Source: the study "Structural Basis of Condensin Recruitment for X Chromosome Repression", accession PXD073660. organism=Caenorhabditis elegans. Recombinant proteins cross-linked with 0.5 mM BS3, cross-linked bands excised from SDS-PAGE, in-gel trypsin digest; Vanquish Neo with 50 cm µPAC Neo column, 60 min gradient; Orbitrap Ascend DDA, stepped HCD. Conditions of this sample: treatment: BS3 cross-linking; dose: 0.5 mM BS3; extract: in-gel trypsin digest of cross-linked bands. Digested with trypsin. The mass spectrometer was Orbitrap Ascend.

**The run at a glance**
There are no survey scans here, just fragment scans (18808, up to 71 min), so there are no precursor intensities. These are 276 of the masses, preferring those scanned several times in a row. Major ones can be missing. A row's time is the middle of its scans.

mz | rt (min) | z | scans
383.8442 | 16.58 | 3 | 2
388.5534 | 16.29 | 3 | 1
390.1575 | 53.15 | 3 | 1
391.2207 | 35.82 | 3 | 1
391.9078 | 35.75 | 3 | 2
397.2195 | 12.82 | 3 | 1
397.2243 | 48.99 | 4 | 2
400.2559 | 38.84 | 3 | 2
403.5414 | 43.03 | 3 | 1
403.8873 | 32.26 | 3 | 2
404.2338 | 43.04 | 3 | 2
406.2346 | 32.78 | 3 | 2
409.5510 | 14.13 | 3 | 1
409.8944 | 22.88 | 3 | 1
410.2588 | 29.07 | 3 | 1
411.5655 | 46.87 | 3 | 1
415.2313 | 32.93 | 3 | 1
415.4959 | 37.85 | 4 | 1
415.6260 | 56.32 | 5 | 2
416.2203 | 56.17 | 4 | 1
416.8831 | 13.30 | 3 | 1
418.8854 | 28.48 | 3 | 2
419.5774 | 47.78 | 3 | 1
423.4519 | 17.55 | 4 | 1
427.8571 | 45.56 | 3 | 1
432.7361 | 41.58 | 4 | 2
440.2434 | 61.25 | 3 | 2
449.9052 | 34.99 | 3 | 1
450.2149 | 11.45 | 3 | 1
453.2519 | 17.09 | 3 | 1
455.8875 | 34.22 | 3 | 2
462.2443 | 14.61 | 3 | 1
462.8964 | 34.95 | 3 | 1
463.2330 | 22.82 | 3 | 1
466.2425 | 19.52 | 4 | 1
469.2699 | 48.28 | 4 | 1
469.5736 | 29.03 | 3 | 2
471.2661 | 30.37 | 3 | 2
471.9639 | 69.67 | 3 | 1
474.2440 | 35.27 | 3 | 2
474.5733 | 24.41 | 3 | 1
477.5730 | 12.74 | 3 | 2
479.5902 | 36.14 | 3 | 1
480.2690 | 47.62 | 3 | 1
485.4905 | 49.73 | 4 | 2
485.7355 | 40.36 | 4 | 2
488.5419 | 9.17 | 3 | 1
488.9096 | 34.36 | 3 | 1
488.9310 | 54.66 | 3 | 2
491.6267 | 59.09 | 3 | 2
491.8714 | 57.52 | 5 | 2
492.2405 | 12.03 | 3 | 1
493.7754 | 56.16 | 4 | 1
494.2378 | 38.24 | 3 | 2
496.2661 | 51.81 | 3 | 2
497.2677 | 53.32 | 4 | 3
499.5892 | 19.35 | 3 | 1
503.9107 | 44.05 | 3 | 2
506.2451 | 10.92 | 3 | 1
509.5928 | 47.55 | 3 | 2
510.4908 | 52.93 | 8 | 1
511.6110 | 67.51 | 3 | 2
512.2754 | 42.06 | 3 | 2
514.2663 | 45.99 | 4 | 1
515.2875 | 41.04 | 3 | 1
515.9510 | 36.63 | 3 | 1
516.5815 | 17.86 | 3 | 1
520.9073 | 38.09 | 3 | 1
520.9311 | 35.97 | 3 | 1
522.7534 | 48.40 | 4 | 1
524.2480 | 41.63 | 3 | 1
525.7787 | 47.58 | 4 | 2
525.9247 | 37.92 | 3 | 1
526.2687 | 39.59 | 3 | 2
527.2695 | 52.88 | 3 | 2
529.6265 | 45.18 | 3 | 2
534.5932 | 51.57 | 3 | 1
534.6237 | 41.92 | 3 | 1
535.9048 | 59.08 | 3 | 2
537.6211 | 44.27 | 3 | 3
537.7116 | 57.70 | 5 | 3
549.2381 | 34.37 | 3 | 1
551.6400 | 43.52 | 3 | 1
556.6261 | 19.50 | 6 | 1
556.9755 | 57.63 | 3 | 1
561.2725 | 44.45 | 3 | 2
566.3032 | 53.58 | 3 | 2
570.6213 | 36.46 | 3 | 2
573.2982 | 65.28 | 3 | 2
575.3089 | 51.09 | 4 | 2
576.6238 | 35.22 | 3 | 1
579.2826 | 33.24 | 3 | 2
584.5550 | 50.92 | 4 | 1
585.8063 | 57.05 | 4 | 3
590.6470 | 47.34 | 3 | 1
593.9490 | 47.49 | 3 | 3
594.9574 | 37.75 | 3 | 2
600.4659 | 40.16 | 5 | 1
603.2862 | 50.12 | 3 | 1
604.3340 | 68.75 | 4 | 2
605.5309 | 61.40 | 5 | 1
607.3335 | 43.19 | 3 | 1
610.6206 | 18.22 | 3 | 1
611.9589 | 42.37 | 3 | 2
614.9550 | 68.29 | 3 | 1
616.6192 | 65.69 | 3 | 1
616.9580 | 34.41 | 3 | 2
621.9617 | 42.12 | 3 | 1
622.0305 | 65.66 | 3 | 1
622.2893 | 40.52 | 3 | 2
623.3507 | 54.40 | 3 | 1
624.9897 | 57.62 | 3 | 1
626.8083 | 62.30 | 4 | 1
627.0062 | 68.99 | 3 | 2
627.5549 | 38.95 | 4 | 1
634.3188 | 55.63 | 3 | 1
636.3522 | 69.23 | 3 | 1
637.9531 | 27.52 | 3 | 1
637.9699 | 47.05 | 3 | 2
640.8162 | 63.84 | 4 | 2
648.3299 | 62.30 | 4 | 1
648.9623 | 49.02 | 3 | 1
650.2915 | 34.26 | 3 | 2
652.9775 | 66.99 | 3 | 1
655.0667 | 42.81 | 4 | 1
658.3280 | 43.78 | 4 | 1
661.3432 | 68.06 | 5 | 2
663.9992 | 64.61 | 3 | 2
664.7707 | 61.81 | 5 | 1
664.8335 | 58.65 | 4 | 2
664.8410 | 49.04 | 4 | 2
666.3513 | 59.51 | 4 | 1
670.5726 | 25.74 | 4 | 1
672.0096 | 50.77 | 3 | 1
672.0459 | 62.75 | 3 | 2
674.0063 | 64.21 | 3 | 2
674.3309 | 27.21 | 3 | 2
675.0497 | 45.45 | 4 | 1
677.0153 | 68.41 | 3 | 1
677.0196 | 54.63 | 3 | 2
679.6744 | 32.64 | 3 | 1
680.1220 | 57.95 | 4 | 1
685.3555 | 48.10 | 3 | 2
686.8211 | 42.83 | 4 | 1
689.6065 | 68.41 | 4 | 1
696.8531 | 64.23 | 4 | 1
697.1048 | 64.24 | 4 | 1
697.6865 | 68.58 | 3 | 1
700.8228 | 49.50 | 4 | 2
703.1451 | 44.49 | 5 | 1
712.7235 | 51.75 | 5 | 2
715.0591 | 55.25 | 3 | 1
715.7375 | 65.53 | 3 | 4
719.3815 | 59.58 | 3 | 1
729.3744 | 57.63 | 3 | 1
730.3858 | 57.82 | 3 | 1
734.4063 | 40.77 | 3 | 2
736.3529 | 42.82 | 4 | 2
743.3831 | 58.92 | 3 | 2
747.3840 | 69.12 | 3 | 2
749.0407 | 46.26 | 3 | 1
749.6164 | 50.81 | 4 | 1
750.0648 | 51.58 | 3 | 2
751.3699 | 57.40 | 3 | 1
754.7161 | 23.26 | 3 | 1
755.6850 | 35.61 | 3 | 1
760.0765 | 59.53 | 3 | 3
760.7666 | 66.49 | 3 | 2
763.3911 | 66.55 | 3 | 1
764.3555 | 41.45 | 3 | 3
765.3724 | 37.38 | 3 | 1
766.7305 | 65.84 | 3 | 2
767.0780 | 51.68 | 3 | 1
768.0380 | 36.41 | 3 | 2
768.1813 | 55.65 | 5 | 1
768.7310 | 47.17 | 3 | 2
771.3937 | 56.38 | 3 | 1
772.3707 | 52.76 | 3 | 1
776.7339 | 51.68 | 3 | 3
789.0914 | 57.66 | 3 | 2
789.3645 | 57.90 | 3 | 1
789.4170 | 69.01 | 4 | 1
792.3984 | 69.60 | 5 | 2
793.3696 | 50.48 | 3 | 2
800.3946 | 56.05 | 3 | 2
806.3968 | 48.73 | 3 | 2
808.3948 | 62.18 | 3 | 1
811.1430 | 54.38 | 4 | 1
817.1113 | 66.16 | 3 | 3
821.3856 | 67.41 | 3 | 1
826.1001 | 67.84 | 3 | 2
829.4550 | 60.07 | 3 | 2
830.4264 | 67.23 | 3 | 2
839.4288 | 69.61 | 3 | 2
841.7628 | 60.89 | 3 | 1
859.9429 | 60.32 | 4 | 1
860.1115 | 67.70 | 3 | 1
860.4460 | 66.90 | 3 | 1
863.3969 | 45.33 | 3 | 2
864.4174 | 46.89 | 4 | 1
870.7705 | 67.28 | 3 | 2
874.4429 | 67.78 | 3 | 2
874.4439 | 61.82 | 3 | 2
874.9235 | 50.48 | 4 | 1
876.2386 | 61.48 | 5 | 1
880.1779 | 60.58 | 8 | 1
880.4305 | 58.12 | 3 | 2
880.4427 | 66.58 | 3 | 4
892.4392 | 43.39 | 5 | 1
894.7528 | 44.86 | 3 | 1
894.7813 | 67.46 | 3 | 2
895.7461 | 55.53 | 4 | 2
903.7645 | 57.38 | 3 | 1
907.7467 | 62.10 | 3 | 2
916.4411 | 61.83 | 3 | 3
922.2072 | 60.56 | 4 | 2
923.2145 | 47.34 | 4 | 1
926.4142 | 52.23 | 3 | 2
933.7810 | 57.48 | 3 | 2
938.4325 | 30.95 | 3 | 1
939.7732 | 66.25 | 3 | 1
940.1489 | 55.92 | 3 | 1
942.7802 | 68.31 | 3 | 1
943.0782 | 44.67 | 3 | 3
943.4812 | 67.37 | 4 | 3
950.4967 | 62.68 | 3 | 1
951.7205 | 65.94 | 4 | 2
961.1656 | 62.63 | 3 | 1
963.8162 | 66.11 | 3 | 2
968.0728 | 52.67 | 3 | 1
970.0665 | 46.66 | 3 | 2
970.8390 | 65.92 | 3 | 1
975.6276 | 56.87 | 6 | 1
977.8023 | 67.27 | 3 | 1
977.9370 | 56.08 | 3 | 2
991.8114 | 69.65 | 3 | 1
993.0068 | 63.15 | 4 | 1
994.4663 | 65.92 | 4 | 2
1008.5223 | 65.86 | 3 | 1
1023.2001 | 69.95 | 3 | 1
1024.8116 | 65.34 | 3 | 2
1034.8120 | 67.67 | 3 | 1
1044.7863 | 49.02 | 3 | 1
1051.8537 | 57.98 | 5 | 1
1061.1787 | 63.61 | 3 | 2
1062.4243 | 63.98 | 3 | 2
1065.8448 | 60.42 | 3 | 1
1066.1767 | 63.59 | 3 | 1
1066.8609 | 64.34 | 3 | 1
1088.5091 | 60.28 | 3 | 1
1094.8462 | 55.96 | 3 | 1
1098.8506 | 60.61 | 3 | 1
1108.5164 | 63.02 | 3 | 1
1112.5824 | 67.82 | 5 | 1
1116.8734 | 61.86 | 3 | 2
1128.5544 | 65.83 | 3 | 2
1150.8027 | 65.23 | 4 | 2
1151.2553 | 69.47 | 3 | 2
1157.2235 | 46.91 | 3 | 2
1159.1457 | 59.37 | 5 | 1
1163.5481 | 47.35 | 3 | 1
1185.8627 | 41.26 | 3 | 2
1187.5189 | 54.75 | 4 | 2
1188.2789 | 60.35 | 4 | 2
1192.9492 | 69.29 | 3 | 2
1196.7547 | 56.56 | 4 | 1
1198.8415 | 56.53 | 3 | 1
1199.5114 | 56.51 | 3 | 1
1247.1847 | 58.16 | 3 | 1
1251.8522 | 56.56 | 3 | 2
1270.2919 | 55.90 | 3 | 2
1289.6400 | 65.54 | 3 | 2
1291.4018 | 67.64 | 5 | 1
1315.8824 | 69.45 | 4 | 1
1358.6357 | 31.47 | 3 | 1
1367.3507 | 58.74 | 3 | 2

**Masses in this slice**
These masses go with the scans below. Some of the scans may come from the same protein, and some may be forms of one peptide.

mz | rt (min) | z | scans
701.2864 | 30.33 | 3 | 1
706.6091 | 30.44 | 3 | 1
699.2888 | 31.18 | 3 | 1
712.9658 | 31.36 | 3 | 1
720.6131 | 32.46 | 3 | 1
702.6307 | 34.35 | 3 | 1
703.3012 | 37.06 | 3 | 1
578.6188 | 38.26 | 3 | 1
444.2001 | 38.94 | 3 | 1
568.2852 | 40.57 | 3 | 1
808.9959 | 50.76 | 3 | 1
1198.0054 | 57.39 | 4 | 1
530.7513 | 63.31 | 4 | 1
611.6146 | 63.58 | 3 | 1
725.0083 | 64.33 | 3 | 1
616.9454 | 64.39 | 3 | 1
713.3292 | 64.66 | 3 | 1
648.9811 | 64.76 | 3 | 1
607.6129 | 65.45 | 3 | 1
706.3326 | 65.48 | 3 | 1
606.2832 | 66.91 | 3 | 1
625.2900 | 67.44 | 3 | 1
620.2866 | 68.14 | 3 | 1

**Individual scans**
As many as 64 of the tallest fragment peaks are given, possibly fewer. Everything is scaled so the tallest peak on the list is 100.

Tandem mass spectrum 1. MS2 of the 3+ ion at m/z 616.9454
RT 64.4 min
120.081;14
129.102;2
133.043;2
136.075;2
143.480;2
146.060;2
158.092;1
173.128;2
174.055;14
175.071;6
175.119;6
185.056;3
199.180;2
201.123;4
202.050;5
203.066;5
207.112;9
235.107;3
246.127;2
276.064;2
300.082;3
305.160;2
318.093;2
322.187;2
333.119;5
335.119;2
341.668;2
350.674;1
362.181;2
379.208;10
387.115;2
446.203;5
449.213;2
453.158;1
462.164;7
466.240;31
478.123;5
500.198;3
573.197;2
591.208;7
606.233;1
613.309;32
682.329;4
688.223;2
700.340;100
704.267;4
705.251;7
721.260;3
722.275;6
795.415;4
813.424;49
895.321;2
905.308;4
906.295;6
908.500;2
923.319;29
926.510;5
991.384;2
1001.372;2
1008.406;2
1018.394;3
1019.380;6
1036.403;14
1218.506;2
Peptide call: DSDC[Carbamidomethyl]LNW[Dioxidation]LLSFSGFR, fairly confident
From: Condensin complex subunit dpy-26 (dpy-26, G5EGE9)
Labelled peaks: 175.119 y1 +R, 322.187 y2 +F, 379.208 y3 +G, 466.240 y4 +S, 613.309 y5 +F, 700.340 y6 +S, 350.674 y6(2+), 813.424 y7 +L, 926.510 y8 +L, 203.066 b2 +DS, 318.093 b3 +D, 478.123 b4 +C[Carbamidomethyl], 591.208 b5 +L, 705.251 b6 +N, 923.319 b7 +W[Dioxidation], 1036.403 b8 +L, 158.092 y1-NH3, 305.160 y2-NH3, 362.181 y3-NH3, 449.213 y4-NH3, 682.329 y6-H2O, 341.668 y6-H2O(2+), 795.415 y7-H2O, 908.500 y8-H2O, 185.056 b2-H2O, 300.082 b3-H2O, 573.197 b5-H2O, 688.223 b6-NH3, 905.308 b7-H2O, 906.295 b7-NH3, 1018.394 b8-H2O, 1019.380 b8-NH3, 1218.506 b10-H2O, 175.071 a2, 895.321 a7, 1008.406 a8, 173.128 internal-LS-CO, 201.123 internal-LS, 207.112 internal-SF-CO, 235.107 internal-SF, 276.064 internal-DC[Carbamidomethyl], 333.119 internal-NW[Dioxidation], 446.203 internal-LNW[Dioxidation], 606.233 internal-C[Carbamidomethyl]LNW[Dioxidation], 120.081 imm(F), 133.043 imm(C(cam))

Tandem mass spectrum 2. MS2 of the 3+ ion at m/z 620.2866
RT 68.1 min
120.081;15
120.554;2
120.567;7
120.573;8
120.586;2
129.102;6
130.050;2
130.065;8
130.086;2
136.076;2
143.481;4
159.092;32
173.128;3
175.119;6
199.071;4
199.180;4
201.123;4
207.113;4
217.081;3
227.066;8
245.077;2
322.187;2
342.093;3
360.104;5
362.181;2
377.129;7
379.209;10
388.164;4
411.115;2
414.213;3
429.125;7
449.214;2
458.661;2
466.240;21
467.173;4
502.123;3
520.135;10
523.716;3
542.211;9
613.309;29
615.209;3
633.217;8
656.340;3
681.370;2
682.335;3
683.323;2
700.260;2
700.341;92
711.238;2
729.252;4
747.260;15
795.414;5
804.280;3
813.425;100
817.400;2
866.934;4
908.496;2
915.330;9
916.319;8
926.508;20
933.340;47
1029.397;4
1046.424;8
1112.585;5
Against scan 1, this peptide measures about 10.02 Da heavier. The peaks in common include scan 1's y1, y2, y3, y4, y5, y6, y7 and y8. Moved by the same mass: that scan's b7 to 933.340, b8 to 1046.424.
Peptide call: [Acetyl]-DSDC[Carbamidomethyl]LNWLLSFSGFR, leaning
From: Condensin complex subunit dpy-26 (dpy-26, G5EGE9), if the peptide is right
Labelled peaks: 175.119 y1 +R, 322.187 y2 +F, 379.209 y3 +G, 466.240 y4 +S, 613.309 y5 +F, 700.341 y6 +S, 813.425 y7 +L, 926.508 y8 +L, 1112.585 y9 +W, 245.077 b2 +[Acetyl]-DS, 360.104 b3 +D, 520.135 b4 +C[Carbamidomethyl], 633.217 b5 +L, 747.260 b6 +N, 933.340 b7 +W, 1046.424 b8 +L, 362.181 y3-NH3, 449.214 y4-NH3, 682.335 y6-H2O, 795.414 y7-H2O, 908.496 y8-H2O, 227.066 b2-H2O, 342.093 b3-H2O, 502.123 b4-H2O, 615.209 b5-H2O, 729.252 b6-H2O, 915.330 b7-H2O, 916.319 b7-NH3, 1029.397 b8-NH3, 130.050 a1, 217.081 a2, 173.128 internal-LS-CO, 201.123 internal-LS, 388.164 internal-C[Carbamidomethyl]LN, 414.213 internal-LNW, 120.081 imm(F), 159.092 imm(W)

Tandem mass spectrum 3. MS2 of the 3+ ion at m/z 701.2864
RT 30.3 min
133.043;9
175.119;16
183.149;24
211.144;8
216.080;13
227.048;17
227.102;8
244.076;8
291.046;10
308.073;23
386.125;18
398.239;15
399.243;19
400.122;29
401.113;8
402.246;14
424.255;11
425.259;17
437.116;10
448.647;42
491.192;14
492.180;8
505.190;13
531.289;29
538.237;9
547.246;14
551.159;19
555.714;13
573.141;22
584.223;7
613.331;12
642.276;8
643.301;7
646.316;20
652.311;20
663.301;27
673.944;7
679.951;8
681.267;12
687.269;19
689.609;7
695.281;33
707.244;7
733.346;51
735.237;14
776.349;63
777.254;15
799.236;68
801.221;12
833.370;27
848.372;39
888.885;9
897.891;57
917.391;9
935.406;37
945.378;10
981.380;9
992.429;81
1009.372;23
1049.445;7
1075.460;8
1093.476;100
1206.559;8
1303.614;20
Peptide call: C[Carbamidomethyl]M[Oxidation]ENPEPITGSDSDENLR and a sodium ion in place of a proton (+21.982 Da), position not fixed by the fragments, fairly confident
From: Condensin complex subunit dpy-26 (dpy-26, G5EGE9)
Labelled peaks: 175.119 y1 +R, 402.246 y3 +NL, 531.289 y4 +E, 646.316 y5 +D, 733.346 y6 +S, 848.372 y7 +D, 935.406 y8 +S, 992.429 y9 +G, 1093.476 y10 +T, 547.246 y10(2+), 1206.559 y11 +I, 1303.614 y12 +P, 652.311 y12(2+), 776.349 y14(2+) +PE[Cation:Na], 833.370 y15(2+) +N, 897.891 y16(2+) +E, 308.073 b2 +C[Carbamidomethyl]M[Oxidation], 437.116 b3 +E, 551.159 b4 +N, 799.236 b6 +PE[Cation:Na], 1009.372 b8 +PI, 917.391 y8-H2O, 1075.460 y10-H2O, 538.237 y10-H2O(2+), 643.301 y12-H2O(2+), 888.885 y16-H2O(2+), 244.076 b2-CH4SO, 735.237 b6-CH4SO, 945.378 b8-CH4SO, 133.043 a1, 981.380 a8, 679.951 precursor-CH4SO(3+), 695.281 precursor-H2O(3+), 183.149 internal-PI-CO, 211.144 internal-PI

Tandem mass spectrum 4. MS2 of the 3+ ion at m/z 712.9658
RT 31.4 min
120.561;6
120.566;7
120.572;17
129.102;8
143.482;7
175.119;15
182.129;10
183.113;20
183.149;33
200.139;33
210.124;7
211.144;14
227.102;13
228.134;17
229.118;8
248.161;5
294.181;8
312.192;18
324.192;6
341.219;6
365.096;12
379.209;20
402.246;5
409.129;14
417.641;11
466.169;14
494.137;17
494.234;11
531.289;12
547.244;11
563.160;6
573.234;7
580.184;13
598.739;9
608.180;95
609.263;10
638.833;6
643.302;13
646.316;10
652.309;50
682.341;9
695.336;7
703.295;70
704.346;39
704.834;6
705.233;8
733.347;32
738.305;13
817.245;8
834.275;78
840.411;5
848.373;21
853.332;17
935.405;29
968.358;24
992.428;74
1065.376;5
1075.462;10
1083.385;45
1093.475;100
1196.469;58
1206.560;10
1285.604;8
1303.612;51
Against scan 3, the neutral mass is about 35.04 Da heavier. Recurring here: scan 3's y7, y8, y9, y10, y10(2+), y11, y12 and y12(2+). Shifted by that mass: that scan's b6 to 834.275.
Peptide call: [Carbamidomethyl]-C[Carbamidomethyl]M[Oxidation]ENPEPITGSDSDENLR, fairly confident; C[Carbamidomethyl]M[Oxidation]E[Carbamidomethyl]NPEPITGSDSDENLR, doubtful
From: Condensin complex subunit dpy-26 (dpy-26, G5EGE9)
Labelled peaks for the leading candidate: 175.119 y1 +R, 402.246 y3 +NL, 531.289 y4 +E, 646.316 y5 +D, 733.347 y6 +S, 848.373 y7 +D, 935.405 y8 +S, 992.428 y9 +G, 1093.475 y10 +T, 547.244 y10(2+), 1206.560 y11 +I, 1303.612 y12 +P, 652.309 y12(2+), 365.096 b2 +[Carbamidomethyl]-C[Carbamidomethyl]M[Oxidation], 494.137 b3 +E, 608.180 b4 +N, 705.233 b5 +P, 834.275 b6 +E, 1075.462 y10-H2O, 1285.604 y12-H2O, 643.302 y12-H2O(2+), 817.245 b6-NH3, 580.184 a4, 183.149 internal-PI-CO, 200.139 internal-NL-CO, 211.144 internal-PI, 227.102 internal-PE, 228.134 internal-NL, 294.181 internal-PIT-H2O, 312.192 internal-PIT

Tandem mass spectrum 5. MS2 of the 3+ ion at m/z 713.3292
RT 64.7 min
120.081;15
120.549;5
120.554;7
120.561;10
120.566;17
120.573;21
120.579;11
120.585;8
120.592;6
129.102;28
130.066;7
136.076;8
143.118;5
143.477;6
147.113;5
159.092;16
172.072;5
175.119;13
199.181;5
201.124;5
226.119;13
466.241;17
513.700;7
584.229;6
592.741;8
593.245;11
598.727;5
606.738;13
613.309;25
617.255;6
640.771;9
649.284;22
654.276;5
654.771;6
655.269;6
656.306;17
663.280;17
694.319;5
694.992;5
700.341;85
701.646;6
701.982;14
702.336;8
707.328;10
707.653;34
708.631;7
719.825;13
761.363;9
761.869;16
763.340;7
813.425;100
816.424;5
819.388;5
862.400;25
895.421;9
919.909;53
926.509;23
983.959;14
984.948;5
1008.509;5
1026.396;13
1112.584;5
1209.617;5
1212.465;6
Peptide call: no reliable match

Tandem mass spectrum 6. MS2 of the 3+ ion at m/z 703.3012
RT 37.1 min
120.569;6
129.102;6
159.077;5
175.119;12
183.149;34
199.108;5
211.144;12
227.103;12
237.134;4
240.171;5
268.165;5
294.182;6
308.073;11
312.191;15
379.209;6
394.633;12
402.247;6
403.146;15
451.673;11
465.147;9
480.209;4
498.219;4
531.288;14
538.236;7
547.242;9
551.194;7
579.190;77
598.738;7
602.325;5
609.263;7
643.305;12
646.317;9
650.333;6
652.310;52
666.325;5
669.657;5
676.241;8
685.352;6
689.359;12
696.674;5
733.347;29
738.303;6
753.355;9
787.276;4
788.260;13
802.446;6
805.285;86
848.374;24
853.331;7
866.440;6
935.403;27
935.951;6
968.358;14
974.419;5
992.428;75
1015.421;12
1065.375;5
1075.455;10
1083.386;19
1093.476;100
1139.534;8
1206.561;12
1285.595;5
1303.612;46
Against scan 4, this peptide measures about 28.99 Da lighter. Shared peaks include that scan's y7, y8, y9, y10, y10(2+), y11, y12 and y12(2+). Shifted by that mass: that scan's b3 to 465.147, b4 to 579.190, b5 to 676.241, b6 to 805.285.
Peptide call: [Dimethyl]-C[Carbamidomethyl]M[Oxidation]ENPEPITGSDSDENLR, fairly confident
From: Condensin complex subunit dpy-26 (dpy-26, G5EGE9)
Labelled peaks: 175.119 y1 +R, 402.247 y3 +NL, 531.288 y4 +E, 646.317 y5 +D, 733.347 y6 +S, 848.374 y7 +D, 935.403 y8 +S, 992.428 y9 +G, 1093.476 y10 +T, 547.242 y10(2+), 1206.561 y11 +I, 1303.612 y12 +P, 652.310 y12(2+), 465.147 b3 +[Dimethyl]-C[Carbamidomethyl]M[Oxidation]E, 579.190 b4 +N, 676.241 b5 +P, 805.285 b6 +E, 1015.421 b8 +PI, 974.419 y9-H2O, 538.236 y10-H2O(2+), 1285.595 y12-H2O, 643.305 y12-H2O(2+), 787.276 b6-H2O, 788.260 b6-NH3, 551.194 a4, 159.077 internal-TG, 183.149 internal-PI-CO, 199.108 internal-PE-CO, 211.144 internal-PI, 227.103 internal-PE, 294.182 internal-PIT-H2O, 312.191 internal-PIT

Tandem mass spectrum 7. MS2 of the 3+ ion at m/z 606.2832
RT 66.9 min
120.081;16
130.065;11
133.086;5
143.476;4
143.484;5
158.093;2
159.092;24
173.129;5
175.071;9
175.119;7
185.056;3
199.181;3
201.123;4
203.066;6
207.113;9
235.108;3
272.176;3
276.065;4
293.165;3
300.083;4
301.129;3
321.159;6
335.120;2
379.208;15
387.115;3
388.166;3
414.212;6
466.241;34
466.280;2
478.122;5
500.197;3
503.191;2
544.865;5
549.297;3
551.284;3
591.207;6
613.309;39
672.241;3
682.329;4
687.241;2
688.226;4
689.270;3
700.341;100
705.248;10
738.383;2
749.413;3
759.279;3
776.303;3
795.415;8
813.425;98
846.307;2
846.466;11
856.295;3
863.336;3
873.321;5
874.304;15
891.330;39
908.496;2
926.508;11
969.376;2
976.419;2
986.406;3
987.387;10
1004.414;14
Relative to scan 1, this peptide measures about 31.99 Da lighter. Recurring here: that scan's b6, y1, y3, y4, y5, y6, y7 and y8. Moved by the same mass: scan 1's b7 to 891.330, b8 to 1004.414.
Peptide call: DSDC[Carbamidomethyl]LNWLLSFSGFR, confident
From: Condensin complex subunit dpy-26 (dpy-26, G5EGE9)
Labelled peaks: 175.119 y1 +R, 379.208 y3 +GF, 466.241 y4 +S, 613.309 y5 +F, 700.341 y6 +S, 813.425 y7 +L, 926.508 y8 +L, 203.066 b2 +DS, 478.122 b4 +DC[Carbamidomethyl], 591.207 b5 +L, 705.248 b6 +N, 891.330 b7 +W, 1004.414 b8 +L, 158.093 y1-NH3, 682.329 y6-H2O, 795.415 y7-H2O, 908.496 y8-H2O, 185.056 b2-H2O, 300.083 b3-H2O, 687.241 b6-H2O, 688.226 b6-NH3, 873.321 b7-H2O, 874.304 b7-NH3, 986.406 b8-H2O, 987.387 b8-NH3, 175.071 a2, 863.336 a7, 976.419 a8, 173.129 internal-LS-CO, 201.123 internal-LS, 207.113 internal-SF-CO, 235.108 internal-SF, 276.065 internal-DC[Carbamidomethyl], 301.129 internal-NW, 388.166 internal-C[Carbamidomethyl]LN, 414.212 internal-LNW, 503.191 internal-DC[Carbamidomethyl]LN, 120.081 imm(F), 159.092 imm(W)

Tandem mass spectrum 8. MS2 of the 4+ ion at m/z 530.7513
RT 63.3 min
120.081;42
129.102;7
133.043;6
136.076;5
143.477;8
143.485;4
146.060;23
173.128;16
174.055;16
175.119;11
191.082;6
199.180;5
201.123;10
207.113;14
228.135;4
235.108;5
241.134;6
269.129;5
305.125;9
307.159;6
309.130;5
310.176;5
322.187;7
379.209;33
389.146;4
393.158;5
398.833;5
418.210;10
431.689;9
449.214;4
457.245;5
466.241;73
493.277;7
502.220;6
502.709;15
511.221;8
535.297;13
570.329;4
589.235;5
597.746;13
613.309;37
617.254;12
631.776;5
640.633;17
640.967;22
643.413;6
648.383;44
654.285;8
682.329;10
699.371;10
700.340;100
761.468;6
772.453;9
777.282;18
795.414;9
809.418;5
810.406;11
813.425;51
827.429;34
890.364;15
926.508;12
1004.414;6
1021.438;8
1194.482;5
Against scan 7, this peptide measures about 303.15 Da heavier. The peaks in common include scan 7's y1, y3, y4, y5, y6, y7 and y8. Shifted by that mass: scan 7's b7 to 1194.482 (b10 here).
Peptide call: GNKDSDC[Carbamidomethyl]LNW[Trp->Kynurenin]LLSFSGFR, fairly confident
From: Condensin complex subunit dpy-26 (dpy-26, G5EGE9)
Labelled peaks: 175.119 y1 +R, 322.187 y2 +F, 379.209 y3 +G, 466.241 y4 +S, 613.309 y5 +F, 307.159 y5(2+), 700.340 y6 +S, 813.425 y7 +L, 926.508 y8 +L, 502.220 b5, 617.254 b6 +D, 309.130 b6(2+), 777.282 b7 +C[Carbamidomethyl], 389.146 b7(2+), 890.364 b8 +L, 1004.414 b9 +N, 502.709 b9(2+), 1194.482 b10 +W[Trp->Kynurenin], 597.746 b10(2+), 654.285 b11(2+) +L, 449.214 y4-NH3, 682.329 y6-H2O, 795.414 y7-H2O, 589.235 b10-NH3(2+), 173.128 internal-LS-CO, 201.123 internal-LS, 207.113 internal-SF-CO, 228.135 internal-LN, 235.108 internal-SF, 305.125 internal-NW[Trp->Kynurenin], 418.210 internal-LNW[Trp->Kynurenin], 120.081 imm(F), 133.043 imm(C(cam))

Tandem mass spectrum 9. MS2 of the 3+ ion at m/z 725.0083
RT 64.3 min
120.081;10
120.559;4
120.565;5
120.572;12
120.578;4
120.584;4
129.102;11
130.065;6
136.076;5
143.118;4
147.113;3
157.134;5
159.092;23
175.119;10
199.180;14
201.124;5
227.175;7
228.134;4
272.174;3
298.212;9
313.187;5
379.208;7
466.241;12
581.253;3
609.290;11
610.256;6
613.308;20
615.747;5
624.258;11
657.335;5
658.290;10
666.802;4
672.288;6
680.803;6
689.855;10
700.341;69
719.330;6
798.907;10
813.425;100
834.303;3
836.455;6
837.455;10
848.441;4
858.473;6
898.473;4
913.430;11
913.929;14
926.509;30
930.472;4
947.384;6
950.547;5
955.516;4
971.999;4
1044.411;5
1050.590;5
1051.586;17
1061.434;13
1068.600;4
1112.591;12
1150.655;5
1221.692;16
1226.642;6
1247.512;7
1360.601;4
Peptide call: GNK[Carbamidomethyl]DSDC[Carbamidomethyl]LNWLLSFSGFR, doubtful; GNKD[Carbamidomethyl]SDC[Carbamidomethyl]LNWLLSFSGFR, doubtful; GNKDSD[Carbamidomethyl]C[Carbamidomethyl]LNWLLSFSGFR, doubtful; [Carbamidomethyl]-GNKDSDC[Carbamidomethyl]LNWLLSFSGFR, doubtful
From: Condensin complex subunit dpy-26 (dpy-26, G5EGE9), if the peptide is right
Labelled peaks for the leading candidate: 175.119 y1 +R, 379.208 y3 +GF, 466.241 y4 +S, 613.308 y5 +F, 700.341 y6 +S, 813.425 y7 +L, 926.509 y8 +L, 1112.591 y9 +W, 1226.642 y10 +N, 834.303 b7, 947.384 b8 +L, 1061.434 b9 +N, 1247.512 b10 +W, 624.258 b10(2+), 1360.601 b11 +L, 680.803 b11(2+), 1044.411 b9-NH3, 615.747 b10-NH3(2+), 672.288 b11-NH3(2+), 719.330 precursor-NH3(3+), 199.180 internal-LL-CO, 201.124 internal-LS, 227.175 internal-LL, 228.134 internal-LN, 120.081 imm(F), 159.092 imm(W)

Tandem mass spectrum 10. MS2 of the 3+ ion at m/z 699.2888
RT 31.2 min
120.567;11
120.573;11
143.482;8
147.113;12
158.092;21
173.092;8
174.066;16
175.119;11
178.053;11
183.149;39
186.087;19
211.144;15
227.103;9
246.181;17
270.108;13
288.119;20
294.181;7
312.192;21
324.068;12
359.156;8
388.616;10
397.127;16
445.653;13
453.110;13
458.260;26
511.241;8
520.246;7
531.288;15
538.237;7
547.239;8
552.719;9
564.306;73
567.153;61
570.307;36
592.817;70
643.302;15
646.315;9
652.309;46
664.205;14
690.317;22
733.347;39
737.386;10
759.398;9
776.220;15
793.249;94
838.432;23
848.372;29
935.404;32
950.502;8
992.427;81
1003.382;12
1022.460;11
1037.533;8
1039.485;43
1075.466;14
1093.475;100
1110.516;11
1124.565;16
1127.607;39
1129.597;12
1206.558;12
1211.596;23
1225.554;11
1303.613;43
Relative to scan 4, the neutral mass is about 41.03 Da lighter. Shared peaks include that scan's y7, y8, y9, y10, y10(2+), y11, y12 and y12(2+). Shifted by that mass: that scan's b2 to 324.068, b3 to 453.110, b4 to 567.153, b5 to 664.205, b6 to 793.249.
Peptide call: C[Carbamidomethyl]M[Dioxidation]ENPEPITGSDSDENLR, fairly confident
From: Condensin complex subunit dpy-26 (dpy-26, G5EGE9)
Labelled peaks: 175.119 y1 +R, 531.288 y4 +ENL, 646.315 y5 +D, 733.347 y6 +S, 848.372 y7 +D, 935.404 y8 +S, 992.427 y9 +G, 1093.475 y10 +T, 547.239 y10(2+), 1206.558 y11 +I, 1303.613 y12 +P, 652.309 y12(2+), 324.068 b2 +C[Carbamidomethyl]M[Dioxidation], 453.110 b3 +E, 567.153 b4 +N, 664.205 b5 +P, 793.249 b6 +E, 1003.382 b8 +PI, 158.092 y1-NH3, 1075.466 y10-H2O, 538.237 y10-H2O(2+), 643.302 y12-H2O(2+), 776.220 b6-NH3, 183.149 internal-PI-CO, 211.144 internal-PI, 227.103 internal-PE, 294.181 internal-PIT-H2O, 312.192 internal-PIT

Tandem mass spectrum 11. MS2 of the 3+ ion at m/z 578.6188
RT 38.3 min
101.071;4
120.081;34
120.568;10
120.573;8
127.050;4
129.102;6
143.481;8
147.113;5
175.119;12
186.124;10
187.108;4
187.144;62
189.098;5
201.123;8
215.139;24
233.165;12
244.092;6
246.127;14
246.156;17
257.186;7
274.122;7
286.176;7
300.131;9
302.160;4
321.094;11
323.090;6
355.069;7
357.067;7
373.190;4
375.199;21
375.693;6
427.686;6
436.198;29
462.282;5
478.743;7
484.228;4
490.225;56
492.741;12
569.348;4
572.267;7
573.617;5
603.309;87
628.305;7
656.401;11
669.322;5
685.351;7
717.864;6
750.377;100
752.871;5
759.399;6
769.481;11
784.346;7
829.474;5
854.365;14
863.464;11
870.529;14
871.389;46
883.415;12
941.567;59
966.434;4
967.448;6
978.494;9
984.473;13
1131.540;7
Peptide call: [Carbamidomethyl]-NQKAEQDLFIDEAR, tentative
From: Condensin complex subunit dpy-26 (dpy-26, G5EGE9), if the peptide is right
Labelled peaks: 175.119 y1 +R, 246.156 y2 +A, 375.199 y3 +E, 490.225 y4 +D, 603.309 y5 +I, 302.160 y5(2+), 750.377 y6 +F, 375.693 y6(2+), 863.464 y7 +L, 978.494 y8 +D, 717.864 y12(2+), 300.131 b2 +[Carbamidomethyl]-NQ, 628.305 b5 +KAE, 871.389 b7 +QD, 436.198 b7(2+), 984.473 b8 +L, 492.741 b8(2+), 1131.540 b9 +F, 854.365 b7-NH3, 427.686 b7-NH3(2+), 967.448 b8-NH3, 484.228 b8-NH3(2+), 244.092 internal-QD, 101.071 imm(Q), 120.081 imm(F)

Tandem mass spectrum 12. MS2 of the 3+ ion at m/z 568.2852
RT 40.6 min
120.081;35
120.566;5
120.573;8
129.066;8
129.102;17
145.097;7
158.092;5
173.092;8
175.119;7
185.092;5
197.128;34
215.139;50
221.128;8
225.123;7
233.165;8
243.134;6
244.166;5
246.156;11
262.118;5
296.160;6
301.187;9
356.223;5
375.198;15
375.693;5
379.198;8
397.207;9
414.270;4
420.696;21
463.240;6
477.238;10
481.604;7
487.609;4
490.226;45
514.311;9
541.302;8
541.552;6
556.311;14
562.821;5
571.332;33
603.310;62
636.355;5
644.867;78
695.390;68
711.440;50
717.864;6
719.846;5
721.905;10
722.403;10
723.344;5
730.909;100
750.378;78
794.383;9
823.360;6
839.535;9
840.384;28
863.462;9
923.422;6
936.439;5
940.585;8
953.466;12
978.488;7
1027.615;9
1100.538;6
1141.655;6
Peptide call: [Delta:H(2)C(2)]-NQKAEQDLFIDEAR, leaning
From: Condensin complex subunit dpy-26 (dpy-26, G5EGE9), if the peptide is right
Labelled peaks: 175.119 y1 +R, 246.156 y2 +A, 375.198 y3 +E, 490.226 y4 +D, 603.310 y5 +I, 750.378 y6 +F, 375.693 y6(2+), 863.462 y7 +L, 978.488 y8 +D, 717.864 y12(2+), 840.384 b7, 420.696 b7(2+), 953.466 b8 +L, 477.238 b8(2+), 1100.538 b9 +F, 158.092 y1-NH3, 823.360 b7-NH3, 936.439 b8-NH3, 120.081 imm(F)

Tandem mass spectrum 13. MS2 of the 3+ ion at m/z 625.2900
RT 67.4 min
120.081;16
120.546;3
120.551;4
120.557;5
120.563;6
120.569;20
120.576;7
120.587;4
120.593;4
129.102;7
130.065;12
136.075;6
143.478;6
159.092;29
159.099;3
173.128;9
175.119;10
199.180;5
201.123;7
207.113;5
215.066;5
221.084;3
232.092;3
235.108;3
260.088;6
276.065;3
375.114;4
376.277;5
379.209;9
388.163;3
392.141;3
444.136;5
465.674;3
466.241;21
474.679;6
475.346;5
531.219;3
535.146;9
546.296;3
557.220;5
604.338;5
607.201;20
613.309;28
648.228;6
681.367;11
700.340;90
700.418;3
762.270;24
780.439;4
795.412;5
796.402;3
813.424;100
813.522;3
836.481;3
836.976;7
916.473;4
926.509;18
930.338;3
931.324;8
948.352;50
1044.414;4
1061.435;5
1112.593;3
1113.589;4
Peptide call: [Carbamidomethyl]-DSDC[Carbamidomethyl]LNWLLSFSGFR, doubtful; D[Carbamidomethyl]SDC[Carbamidomethyl]LNWLLSFSGFR, doubtful
From: Condensin complex subunit dpy-26 (dpy-26, G5EGE9), if the peptide is right
Labelled peaks for the leading candidate: 175.119 y1 +R, 379.209 y3 +GF, 466.241 y4 +S, 613.309 y5 +F, 700.340 y6 +S, 813.424 y7 +L, 926.509 y8 +L, 1112.593 y9 +W, 260.088 b2 +[Carbamidomethyl]-DS, 375.114 b3 +D, 535.146 b4 +C[Carbamidomethyl], 648.228 b5 +L, 762.270 b6 +N, 948.352 b7 +W, 1061.435 b8 +L, 795.412 y7-H2O, 796.402 y7-NH3, 930.338 b7-H2O, 931.324 b7-NH3, 1044.414 b8-NH3, 232.092 a2, 173.128 internal-LS-CO, 201.123 internal-LS, 207.113 internal-SF-CO, 235.108 internal-SF, 276.065 internal-DC[Carbamidomethyl], 388.163 internal-C[Carbamidomethyl]LN, 120.081 imm(F), 159.092 imm(W), 1113.589 y9 M+1

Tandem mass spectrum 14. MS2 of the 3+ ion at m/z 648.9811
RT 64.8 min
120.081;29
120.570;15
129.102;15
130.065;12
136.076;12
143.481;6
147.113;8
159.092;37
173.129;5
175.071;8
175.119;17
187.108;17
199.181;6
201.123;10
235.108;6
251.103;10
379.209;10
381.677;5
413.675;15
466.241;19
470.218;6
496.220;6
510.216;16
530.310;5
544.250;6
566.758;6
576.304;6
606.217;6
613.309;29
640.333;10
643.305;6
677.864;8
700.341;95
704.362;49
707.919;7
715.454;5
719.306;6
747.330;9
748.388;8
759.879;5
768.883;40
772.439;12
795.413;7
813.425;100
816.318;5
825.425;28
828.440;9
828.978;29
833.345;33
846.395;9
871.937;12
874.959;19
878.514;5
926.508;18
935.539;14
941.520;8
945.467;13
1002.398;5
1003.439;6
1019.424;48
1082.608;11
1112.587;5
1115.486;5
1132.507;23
Compared with scan 7, the neutral mass is about 128.09 Da heavier. The peaks in common include that scan's y1, y3, y4, y5, y6, y7 and y8. Shifted by that mass: scan 7's b4 to 606.217 (b5 here), b5 to 719.306 (b6 here), b6 to 833.345 (b7 here), b7 to 1019.424 (b8 here), b8 to 1132.507 (b9 here).
Peptide call: KDSDC[Carbamidomethyl]LNWLLSFSGFR, confident
From: Condensin complex subunit dpy-26 (dpy-26, G5EGE9)
Labelled peaks: 175.119 y1 +R, 379.209 y3 +GF, 466.241 y4 +S, 613.309 y5 +F, 700.341 y6 +S, 813.425 y7 +L, 926.508 y8 +L, 1112.587 y9 +W, 606.217 b5, 719.306 b6 +L, 833.345 b7 +N, 1019.424 b8 +W, 510.216 b8(2+), 1132.507 b9 +L, 566.758 b9(2+), 795.413 y7-H2O, 816.318 b7-NH3, 1002.398 b8-NH3, 1115.486 b9-NH3, 643.305 precursor-NH3(3+), 173.129 internal-LS-CO, 201.123 internal-LS, 235.108 internal-SF, 120.081 imm(F), 159.092 imm(W)

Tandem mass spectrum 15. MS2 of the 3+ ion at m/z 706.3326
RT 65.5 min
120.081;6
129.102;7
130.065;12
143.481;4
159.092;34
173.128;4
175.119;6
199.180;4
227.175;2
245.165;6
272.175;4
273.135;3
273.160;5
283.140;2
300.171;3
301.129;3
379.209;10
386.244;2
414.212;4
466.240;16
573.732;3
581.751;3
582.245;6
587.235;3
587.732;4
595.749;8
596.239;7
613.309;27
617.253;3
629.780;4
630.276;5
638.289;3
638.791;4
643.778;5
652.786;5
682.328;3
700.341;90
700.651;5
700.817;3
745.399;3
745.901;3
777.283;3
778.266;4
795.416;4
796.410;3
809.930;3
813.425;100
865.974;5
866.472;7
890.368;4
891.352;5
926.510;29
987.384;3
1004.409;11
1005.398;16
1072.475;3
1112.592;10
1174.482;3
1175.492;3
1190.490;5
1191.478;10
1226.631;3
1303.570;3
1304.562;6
Peptide call: GNKDSDC[Carbamidomethyl]LNWLLSFSGFR at M+1, tentative; GNKDSDC[Carbamidomethyl]LN[Deamidated]WLLSFSGFR, doubtful; GN[Deamidated]KDSDC[Carbamidomethyl]LNWLLSFSGFR, doubtful
From: Condensin complex subunit dpy-26 (dpy-26, G5EGE9), if the peptide is right
Labelled peaks for the leading candidate: 175.119 y1 +R, 379.209 y3 +GF, 466.240 y4 +S, 613.309 y5 +F, 700.341 y6 +S, 813.425 y7 +L, 926.510 y8 +L, 1112.592 y9 +W, 1226.631 y10 +N, 617.253 b6, 777.283 b7 +C[Carbamidomethyl], 890.368 b8 +L, 1004.409 b9 +N, 1190.490 b10 +W, 595.749 b10(2+), 1303.570 b11 +L, 682.328 y6-H2O, 795.416 y7-H2O, 283.140 b3-NH3, 987.384 b9-NH3, 587.235 b10-NH3(2+), 643.778 b11-NH3(2+), 272.175 a3, 199.180 internal-LL-CO, 227.175 internal-LL, 273.135 internal-NW-CO, 300.171 internal-WL, 301.129 internal-NW, 414.212 internal-LNW, 120.081 imm(F), 159.092 imm(W), 587.732 b10-NH3(2+) M+1, 1304.562 b11 M+1

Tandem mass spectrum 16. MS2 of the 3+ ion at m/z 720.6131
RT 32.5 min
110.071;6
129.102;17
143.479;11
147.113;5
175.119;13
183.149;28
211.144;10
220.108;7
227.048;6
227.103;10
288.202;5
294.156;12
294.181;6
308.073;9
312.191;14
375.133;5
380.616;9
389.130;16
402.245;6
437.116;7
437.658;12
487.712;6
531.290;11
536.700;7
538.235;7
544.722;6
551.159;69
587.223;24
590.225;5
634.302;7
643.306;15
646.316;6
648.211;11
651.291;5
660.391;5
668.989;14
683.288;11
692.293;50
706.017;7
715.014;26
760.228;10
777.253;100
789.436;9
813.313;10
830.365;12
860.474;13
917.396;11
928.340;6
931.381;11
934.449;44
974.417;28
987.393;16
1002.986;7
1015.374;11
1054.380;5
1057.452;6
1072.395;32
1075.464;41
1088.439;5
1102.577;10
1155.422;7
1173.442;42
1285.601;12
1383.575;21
Against scan 4, the neutral mass is about 22.94 Da heavier. The peaks in common include scan 4's y1, y3, y4 and y5. Shifted by that mass: that scan's y9 to 1015.374 (y8 here).
Peptide call: C[Carbamidomethyl]M[Oxidation]ENPEPITGSDS[Phospho]DENLR, confident
From: Condensin complex subunit dpy-26 (dpy-26, G5EGE9)
Labelled peaks: 175.119 y1 +R, 288.202 y2 +L, 402.245 y3 +N, 531.290 y4 +E, 646.316 y5 +D, 813.313 y6 +S[Phospho], 928.340 y7 +D, 1015.374 y8 +S, 1072.395 y9 +G, 536.700 y9(2+), 1173.442 y10 +T, 587.223 y10(2+), 1383.575 y12 +PI, 692.293 y12(2+), 308.073 b2 +C[Carbamidomethyl]M[Oxidation], 437.116 b3 +E, 551.159 b4 +N, 648.211 b5 +P, 777.253 b6 +E, 987.393 b8 +PI, 1088.439 b9 +T, 830.365 y7-H3PO4, 917.396 y8-H3PO4, 974.417 y9-H3PO4, 1054.380 y9-H2O, 487.712 y9-H3PO4(2+), 1075.464 y10-H3PO4, 1155.422 y10-H2O, 538.235 y10-H3PO4(2+), 1285.601 y12-H3PO4, 643.306 y12-H3PO4(2+), 683.288 y12-H2O(2+), 760.228 b6-NH3, 183.149 internal-PI-CO, 211.144 internal-PI, 227.103 internal-PE, 294.181 internal-PIT-H2O, 312.191 internal-PIT

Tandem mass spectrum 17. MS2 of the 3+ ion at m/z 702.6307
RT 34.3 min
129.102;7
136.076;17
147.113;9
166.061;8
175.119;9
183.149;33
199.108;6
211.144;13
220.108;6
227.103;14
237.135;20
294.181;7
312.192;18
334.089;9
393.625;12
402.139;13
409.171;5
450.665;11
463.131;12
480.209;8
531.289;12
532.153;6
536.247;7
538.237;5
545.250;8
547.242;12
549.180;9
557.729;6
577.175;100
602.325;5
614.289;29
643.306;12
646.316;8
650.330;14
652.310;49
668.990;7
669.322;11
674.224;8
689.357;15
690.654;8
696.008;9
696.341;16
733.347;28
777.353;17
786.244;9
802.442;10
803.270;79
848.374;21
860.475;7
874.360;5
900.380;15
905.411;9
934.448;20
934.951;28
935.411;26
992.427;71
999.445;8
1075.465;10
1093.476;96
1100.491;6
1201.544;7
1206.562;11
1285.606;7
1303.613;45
Compared with scan 4, this peptide measures about 31.01 Da lighter. The peaks in common include scan 4's y7, y8, y9, y10, y10(2+), y11, y12 and y12(2+). Shifted by that mass: scan 4's b2 to 334.089, b3 to 463.131, b4 to 577.175, b5 to 674.224, b6 to 803.270.
Peptide call: [Delta:H(2)C(2)]-C[Carbamidomethyl]M[Oxidation]ENPEPITGSDSDENLR, fairly confident
From: Condensin complex subunit dpy-26 (dpy-26, G5EGE9)
Labelled peaks: 175.119 y1 +R, 531.289 y4 +ENL, 646.316 y5 +D, 733.347 y6 +S, 848.374 y7 +D, 935.411 y8 +S, 992.427 y9 +G, 1093.476 y10 +T, 547.242 y10(2+), 1206.562 y11 +I, 1303.613 y12 +P, 652.310 y12(2+), 334.089 b2 +[Delta:H(2)C(2)]-C[Carbamidomethyl]M[Oxidation], 463.131 b3 +E, 577.175 b4 +N, 674.224 b5 +P, 803.270 b6 +E, 1075.465 y10-H2O, 538.237 y10-H2O(2+), 1285.606 y12-H2O, 643.306 y12-H2O(2+), 786.244 b6-NH3, 549.180 a4, 183.149 internal-PI-CO, 199.108 internal-PE-CO, 211.144 internal-PI, 227.103 internal-PE, 294.181 internal-PIT-H2O, 312.192 internal-PIT

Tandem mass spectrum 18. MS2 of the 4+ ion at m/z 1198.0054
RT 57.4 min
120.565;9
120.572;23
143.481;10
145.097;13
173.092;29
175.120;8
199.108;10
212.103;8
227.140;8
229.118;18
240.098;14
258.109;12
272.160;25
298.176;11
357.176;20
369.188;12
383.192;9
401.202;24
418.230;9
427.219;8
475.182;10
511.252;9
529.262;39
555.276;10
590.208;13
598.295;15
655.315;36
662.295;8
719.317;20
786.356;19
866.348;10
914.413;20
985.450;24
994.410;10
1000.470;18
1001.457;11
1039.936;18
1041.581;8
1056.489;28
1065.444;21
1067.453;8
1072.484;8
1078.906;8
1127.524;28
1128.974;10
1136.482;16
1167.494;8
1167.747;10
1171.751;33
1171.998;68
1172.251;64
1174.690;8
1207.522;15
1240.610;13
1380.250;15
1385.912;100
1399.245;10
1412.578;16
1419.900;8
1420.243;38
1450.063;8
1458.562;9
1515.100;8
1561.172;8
Peptide call: unidentified

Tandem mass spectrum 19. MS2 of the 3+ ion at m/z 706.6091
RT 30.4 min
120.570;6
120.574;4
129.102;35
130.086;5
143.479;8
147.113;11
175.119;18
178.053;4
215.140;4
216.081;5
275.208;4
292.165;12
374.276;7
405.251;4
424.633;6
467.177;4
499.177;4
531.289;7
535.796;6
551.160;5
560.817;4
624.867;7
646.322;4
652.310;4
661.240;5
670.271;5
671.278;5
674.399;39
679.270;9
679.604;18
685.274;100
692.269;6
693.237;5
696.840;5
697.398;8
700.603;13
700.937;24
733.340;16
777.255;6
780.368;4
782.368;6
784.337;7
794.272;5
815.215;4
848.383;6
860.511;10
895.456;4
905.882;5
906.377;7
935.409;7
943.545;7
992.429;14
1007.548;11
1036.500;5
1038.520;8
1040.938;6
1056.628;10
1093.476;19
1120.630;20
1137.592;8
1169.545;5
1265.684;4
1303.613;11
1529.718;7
Against scan 4, this peptide measures about 19.07 Da lighter. Shared peaks include that scan's y4, y5, y7, y8, y9, y10, y12 and y12(2+). Shifted by that mass: that scan's b6 to 815.215.
Peptide call: C[Carbamidomethyl]M[Oxidation]ENPEPITGSDSDENLR with a potassium ion in place of a proton (+37.956 Da) (unlocalised), fairly confident
From: Condensin complex subunit dpy-26 (dpy-26, G5EGE9)
Labelled peaks: 175.119 y1 +R, 531.289 y4 +ENL, 646.322 y5 +D, 848.383 y7 +DS, 935.409 y8 +S, 992.429 y9 +G, 1093.476 y10 +T, 1303.613 y12 +PI, 652.310 y12(2+), 784.337 y14(2+) +PE[Cation:K], 905.882 y16(2+) +EN, 551.160 b4, 815.215 b6 +PE[Cation:K], 685.274 precursor-CH4SO(3+), 700.603 precursor-H2O(3+), 700.937 precursor-NH3(3+), 906.377 y16(2+) M+1

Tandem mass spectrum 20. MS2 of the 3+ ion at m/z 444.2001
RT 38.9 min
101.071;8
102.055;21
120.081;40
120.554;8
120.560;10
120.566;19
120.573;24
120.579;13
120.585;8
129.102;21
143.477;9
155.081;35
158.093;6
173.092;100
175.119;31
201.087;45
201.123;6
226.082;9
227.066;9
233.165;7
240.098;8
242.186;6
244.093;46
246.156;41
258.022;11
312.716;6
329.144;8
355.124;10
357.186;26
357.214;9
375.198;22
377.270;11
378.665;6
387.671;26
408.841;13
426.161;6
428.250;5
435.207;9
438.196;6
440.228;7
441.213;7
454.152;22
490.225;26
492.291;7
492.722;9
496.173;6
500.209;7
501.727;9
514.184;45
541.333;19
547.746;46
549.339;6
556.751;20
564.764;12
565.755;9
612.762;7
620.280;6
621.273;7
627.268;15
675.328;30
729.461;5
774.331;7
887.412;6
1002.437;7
Peptide call: AEQDLFIDEAR with an aluminium ion in place of three protons (+23.958 Da) (unlocalised), fairly confident
From: Condensin complex subunit dpy-26 (dpy-26, G5EGE9)
Labelled peaks: 175.119 y1 +R, 246.156 y2 +A, 375.198 y3 +E, 514.184 y4 +D[Cation:Al], 627.268 y5 +I, 774.331 y6 +F, 387.671 y6(2+), 887.412 y7 +L, 1002.437 y8 +D, 501.727 y8(2+), 565.755 y9(2+) +Q, 201.087 b2 +AE, 329.144 b3 +Q, 158.093 y1-NH3, 357.186 y3-H2O, 496.173 y4-H2O, 378.665 y6-H2O(2+), 435.207 y7-H2O(2+), 492.722 y8-H2O(2+), 556.751 y9-H2O(2+), 621.273 y10-H2O(2+), 426.161 b4-H2O, 173.092 a2, 438.196 precursor-H2O(3+), 244.093 internal-QD, 101.071 imm(Q), 102.055 imm(E), 120.081 imm(F)

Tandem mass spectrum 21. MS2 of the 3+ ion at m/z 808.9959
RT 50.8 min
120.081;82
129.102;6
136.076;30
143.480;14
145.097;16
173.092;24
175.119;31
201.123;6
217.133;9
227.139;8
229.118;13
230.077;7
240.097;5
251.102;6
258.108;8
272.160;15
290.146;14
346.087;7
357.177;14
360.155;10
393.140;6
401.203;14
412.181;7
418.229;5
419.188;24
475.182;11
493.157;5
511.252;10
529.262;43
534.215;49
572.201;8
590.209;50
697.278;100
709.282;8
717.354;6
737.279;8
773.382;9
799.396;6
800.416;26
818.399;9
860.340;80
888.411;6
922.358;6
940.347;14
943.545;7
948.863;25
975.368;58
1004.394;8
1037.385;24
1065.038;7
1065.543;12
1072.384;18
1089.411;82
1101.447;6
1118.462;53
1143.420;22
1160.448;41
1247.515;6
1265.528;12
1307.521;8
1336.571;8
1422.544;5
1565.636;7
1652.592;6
Peptide call: TAVEQPFDDDFANDYYDEDR, confident
From: Condensin complex subunit dpy-26 (dpy-26, G5EGE9)
Labelled peaks: 175.119 y1 +R, 290.146 y2 +D, 419.188 y3 +E, 534.215 y4 +D, 697.278 y5 +Y, 860.340 y6 +Y, 975.368 y7 +D, 1089.411 y8 +N, 1160.448 y9 +A, 1307.521 y10 +F, 1422.544 y11 +D, 1652.592 y13 +DD, 948.863 y15(2+) +PF, 173.092 b2 +TA, 272.160 b3 +V, 401.203 b4 +E, 529.262 b5 +Q, 773.382 b7 +PF, 888.411 b8 +D, 1118.462 b10 +DD, 1265.528 b11 +F, 1336.571 b12 +A, 1565.636 b14 +ND, 1072.384 y8-NH3, 1143.420 y9-NH3, 940.347 y15-NH3(2+), 511.252 b5-H2O, 1101.447 b10-NH3, 1247.515 b11-H2O, 145.097 a2, 201.123 internal-VE-CO, 229.118 internal-VE, 230.077 internal-ND, 240.097 internal-EQ-H2O, 258.108 internal-EQ, 346.087 internal-DDD, 357.177 internal-VEQ, 360.155 internal-PFD, 393.140 internal-NDY, 475.182 internal-PFDD, 493.157 internal-FDDD, 590.209 internal-PFDDD, 737.279 internal-PFDDDF, 120.081 imm(F), 136.076 imm(Y)

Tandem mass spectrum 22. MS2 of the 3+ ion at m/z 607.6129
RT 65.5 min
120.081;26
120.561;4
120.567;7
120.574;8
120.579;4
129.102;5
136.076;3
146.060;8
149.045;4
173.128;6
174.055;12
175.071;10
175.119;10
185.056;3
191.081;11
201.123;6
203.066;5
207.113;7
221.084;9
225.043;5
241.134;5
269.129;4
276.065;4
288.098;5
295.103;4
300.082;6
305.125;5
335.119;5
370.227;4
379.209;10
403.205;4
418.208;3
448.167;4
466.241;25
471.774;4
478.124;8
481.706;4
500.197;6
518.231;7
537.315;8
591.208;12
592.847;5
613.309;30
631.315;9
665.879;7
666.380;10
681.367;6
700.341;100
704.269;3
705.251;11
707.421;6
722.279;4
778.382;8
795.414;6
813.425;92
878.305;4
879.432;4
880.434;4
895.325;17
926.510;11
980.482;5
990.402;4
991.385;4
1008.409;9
Compared with scan 7, the neutral mass is about 3.99 Da heavier. The peaks in common include that scan's b6, y1, y3, y4, y5, y6, y7 and y8. Moved by the same mass: scan 7's b7 to 895.325, b8 to 1008.409.
Peptide call: DSDC[Carbamidomethyl]LNW[Trp->Kynurenin]LLSFSGFR, fairly confident
From: Condensin complex subunit dpy-26 (dpy-26, G5EGE9)
Labelled peaks: 175.119 y1 +R, 379.209 y3 +GF, 466.241 y4 +S, 613.309 y5 +F, 700.341 y6 +S, 813.425 y7 +L, 926.510 y8 +L, 203.066 b2 +DS, 478.124 b4 +DC[Carbamidomethyl], 591.208 b5 +L, 705.251 b6 +N, 895.325 b7 +W[Trp->Kynurenin], 1008.409 b8 +L, 795.414 y7-H2O, 185.056 b2-H2O, 300.082 b3-H2O, 878.305 b7-NH3, 990.402 b8-H2O, 991.385 b8-NH3, 175.071 a2, 173.128 internal-LS-CO, 201.123 internal-LS, 276.065 internal-DC[Carbamidomethyl], 305.125 internal-NW[Trp->Kynurenin], 418.208 internal-LNW[Trp->Kynurenin], 120.081 imm(F)

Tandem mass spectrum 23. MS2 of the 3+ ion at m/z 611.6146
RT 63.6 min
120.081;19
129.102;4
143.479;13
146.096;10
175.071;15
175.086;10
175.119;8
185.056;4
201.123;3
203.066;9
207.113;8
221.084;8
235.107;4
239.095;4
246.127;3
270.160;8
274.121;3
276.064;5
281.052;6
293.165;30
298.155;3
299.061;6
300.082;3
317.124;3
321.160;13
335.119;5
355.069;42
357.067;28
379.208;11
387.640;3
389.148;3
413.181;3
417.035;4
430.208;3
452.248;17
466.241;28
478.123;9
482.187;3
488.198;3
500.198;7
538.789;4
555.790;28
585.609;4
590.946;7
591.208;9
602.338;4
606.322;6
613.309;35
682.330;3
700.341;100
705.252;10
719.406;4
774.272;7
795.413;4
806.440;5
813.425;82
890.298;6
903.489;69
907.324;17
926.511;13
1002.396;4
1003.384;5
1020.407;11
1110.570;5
Against scan 7, this peptide measures about 15.99 Da heavier. The peaks in common include scan 7's b6, y1, y3, y4, y5, y6, y7 and y8. Moved by the same mass: scan 7's b7 to 907.324, b8 to 1020.407.
Peptide call: DSDC[Carbamidomethyl]LNW[Oxidation]LLSFSGFR, fairly confident
From: Condensin complex subunit dpy-26 (dpy-26, G5EGE9)
Labelled peaks: 175.119 y1 +R, 379.208 y3 +GF, 466.241 y4 +S, 613.309 y5 +F, 700.341 y6 +S, 813.425 y7 +L, 926.511 y8 +L, 203.066 b2 +DS, 478.123 b4 +DC[Carbamidomethyl], 591.208 b5 +L, 705.252 b6 +N, 907.324 b7 +W[Oxidation], 1020.407 b8 +L, 298.155 y5-H2O(2+), 682.330 y6-H2O, 795.413 y7-H2O, 1110.570 y9-H2O, 555.790 y9-H2O(2+), 185.056 b2-H2O, 300.082 b3-H2O, 890.298 b7-NH3, 1002.396 b8-H2O, 1003.384 b8-NH3, 175.071 a2, 201.123 internal-LS, 207.113 internal-SF-CO, 235.107 internal-SF, 246.127 internal-C[Carbamidomethyl]L-CO, 274.121 internal-C[Carbamidomethyl]L, 276.064 internal-DC[Carbamidomethyl], 317.124 internal-NW[Oxidation], 389.148 internal-DC[Carbamidomethyl]L, 430.208 internal-LNW[Oxidation], 120.081 imm(F)

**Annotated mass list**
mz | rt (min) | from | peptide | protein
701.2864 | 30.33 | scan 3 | C[Carbamidomethyl]M[Oxidation]ENPEPITGSDSDENLR, carrying a sodium ion in place of a proton (+21.982 Da) at an undetermined site | dpy-26
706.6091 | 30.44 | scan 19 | C[Carbamidomethyl]M[Oxidation]ENPEPITGSDSDENLR plus a potassium ion in place of a proton (+37.956 Da), site not determined | dpy-26
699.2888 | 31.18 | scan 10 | C[Carbamidomethyl]M[Dioxidation]ENPEPITGSDSDENLR | dpy-26
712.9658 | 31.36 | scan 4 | [Carbamidomethyl]-C[Carbamidomethyl]M[Oxidation]ENPEPITGSDSDENLR (site uncertain) | dpy-26
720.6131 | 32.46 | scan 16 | C[Carbamidomethyl]M[Oxidation]ENPEPITGSDS[Phospho]DENLR | dpy-26
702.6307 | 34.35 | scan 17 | [Delta:H(2)C(2)]-C[Carbamidomethyl]M[Oxidation]ENPEPITGSDSDENLR | dpy-26
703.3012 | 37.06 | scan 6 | [Dimethyl]-C[Carbamidomethyl]M[Oxidation]ENPEPITGSDSDENLR | dpy-26
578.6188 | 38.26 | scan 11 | [Carbamidomethyl]-NQKAEQDLFIDEAR (uncertain) | dpy-26, if the peptide is right
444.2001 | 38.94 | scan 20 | AEQDLFIDEAR plus an aluminium ion in place of three protons (+23.958 Da), site not determined | dpy-26
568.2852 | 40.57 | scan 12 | [Delta:H(2)C(2)]-NQKAEQDLFIDEAR (uncertain) | dpy-26, if the peptide is right
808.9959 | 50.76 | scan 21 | TAVEQPFDDDFANDYYDEDR | dpy-26
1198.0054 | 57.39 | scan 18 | unlabelled | -
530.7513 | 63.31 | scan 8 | GNKDSDC[Carbamidomethyl]LNW[Trp->Kynurenin]LLSFSGFR | dpy-26
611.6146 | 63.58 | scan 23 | DSDC[Carbamidomethyl]LNW[Oxidation]LLSFSGFR | dpy-26
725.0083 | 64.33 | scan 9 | GNK[Carbamidomethyl]DSDC[Carbamidomethyl]LNWLLSFSGFR (only a guess) | dpy-26, if the peptide is right
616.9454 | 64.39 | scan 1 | DSDC[Carbamidomethyl]LNW[Dioxidation]LLSFSGFR | dpy-26
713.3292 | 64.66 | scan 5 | unlabelled | -
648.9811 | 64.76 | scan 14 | KDSDC[Carbamidomethyl]LNWLLSFSGFR | dpy-26
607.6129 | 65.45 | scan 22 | DSDC[Carbamidomethyl]LNW[Trp->Kynurenin]LLSFSGFR | dpy-26
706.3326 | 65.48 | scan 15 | GNKDSDC[Carbamidomethyl]LNWLLSFSGFR at M+1 (only a guess) | dpy-26, if the peptide is right
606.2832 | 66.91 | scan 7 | DSDC[Carbamidomethyl]LNWLLSFSGFR | dpy-26
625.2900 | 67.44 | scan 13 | [Carbamidomethyl]-DSDC[Carbamidomethyl]LNWLLSFSGFR (only a guess) | dpy-26, if the peptide is right
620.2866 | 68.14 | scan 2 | [Acetyl]-DSDC[Carbamidomethyl]LNWLLSFSGFR (uncertain) | dpy-26, if the peptide is right

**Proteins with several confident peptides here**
- Scans 1, 3, 4, 6, 7, 8, 10, 14, 16, 17, 19, 20, 21, 22 and 23: 6 peptides of Condensin complex subunit dpy-26 (dpy-26, G5EGE9). These scans cover residues 871-937 of its 1263 residues. Scans 2, 9, 11, 12, 13 and 15 may belong here too.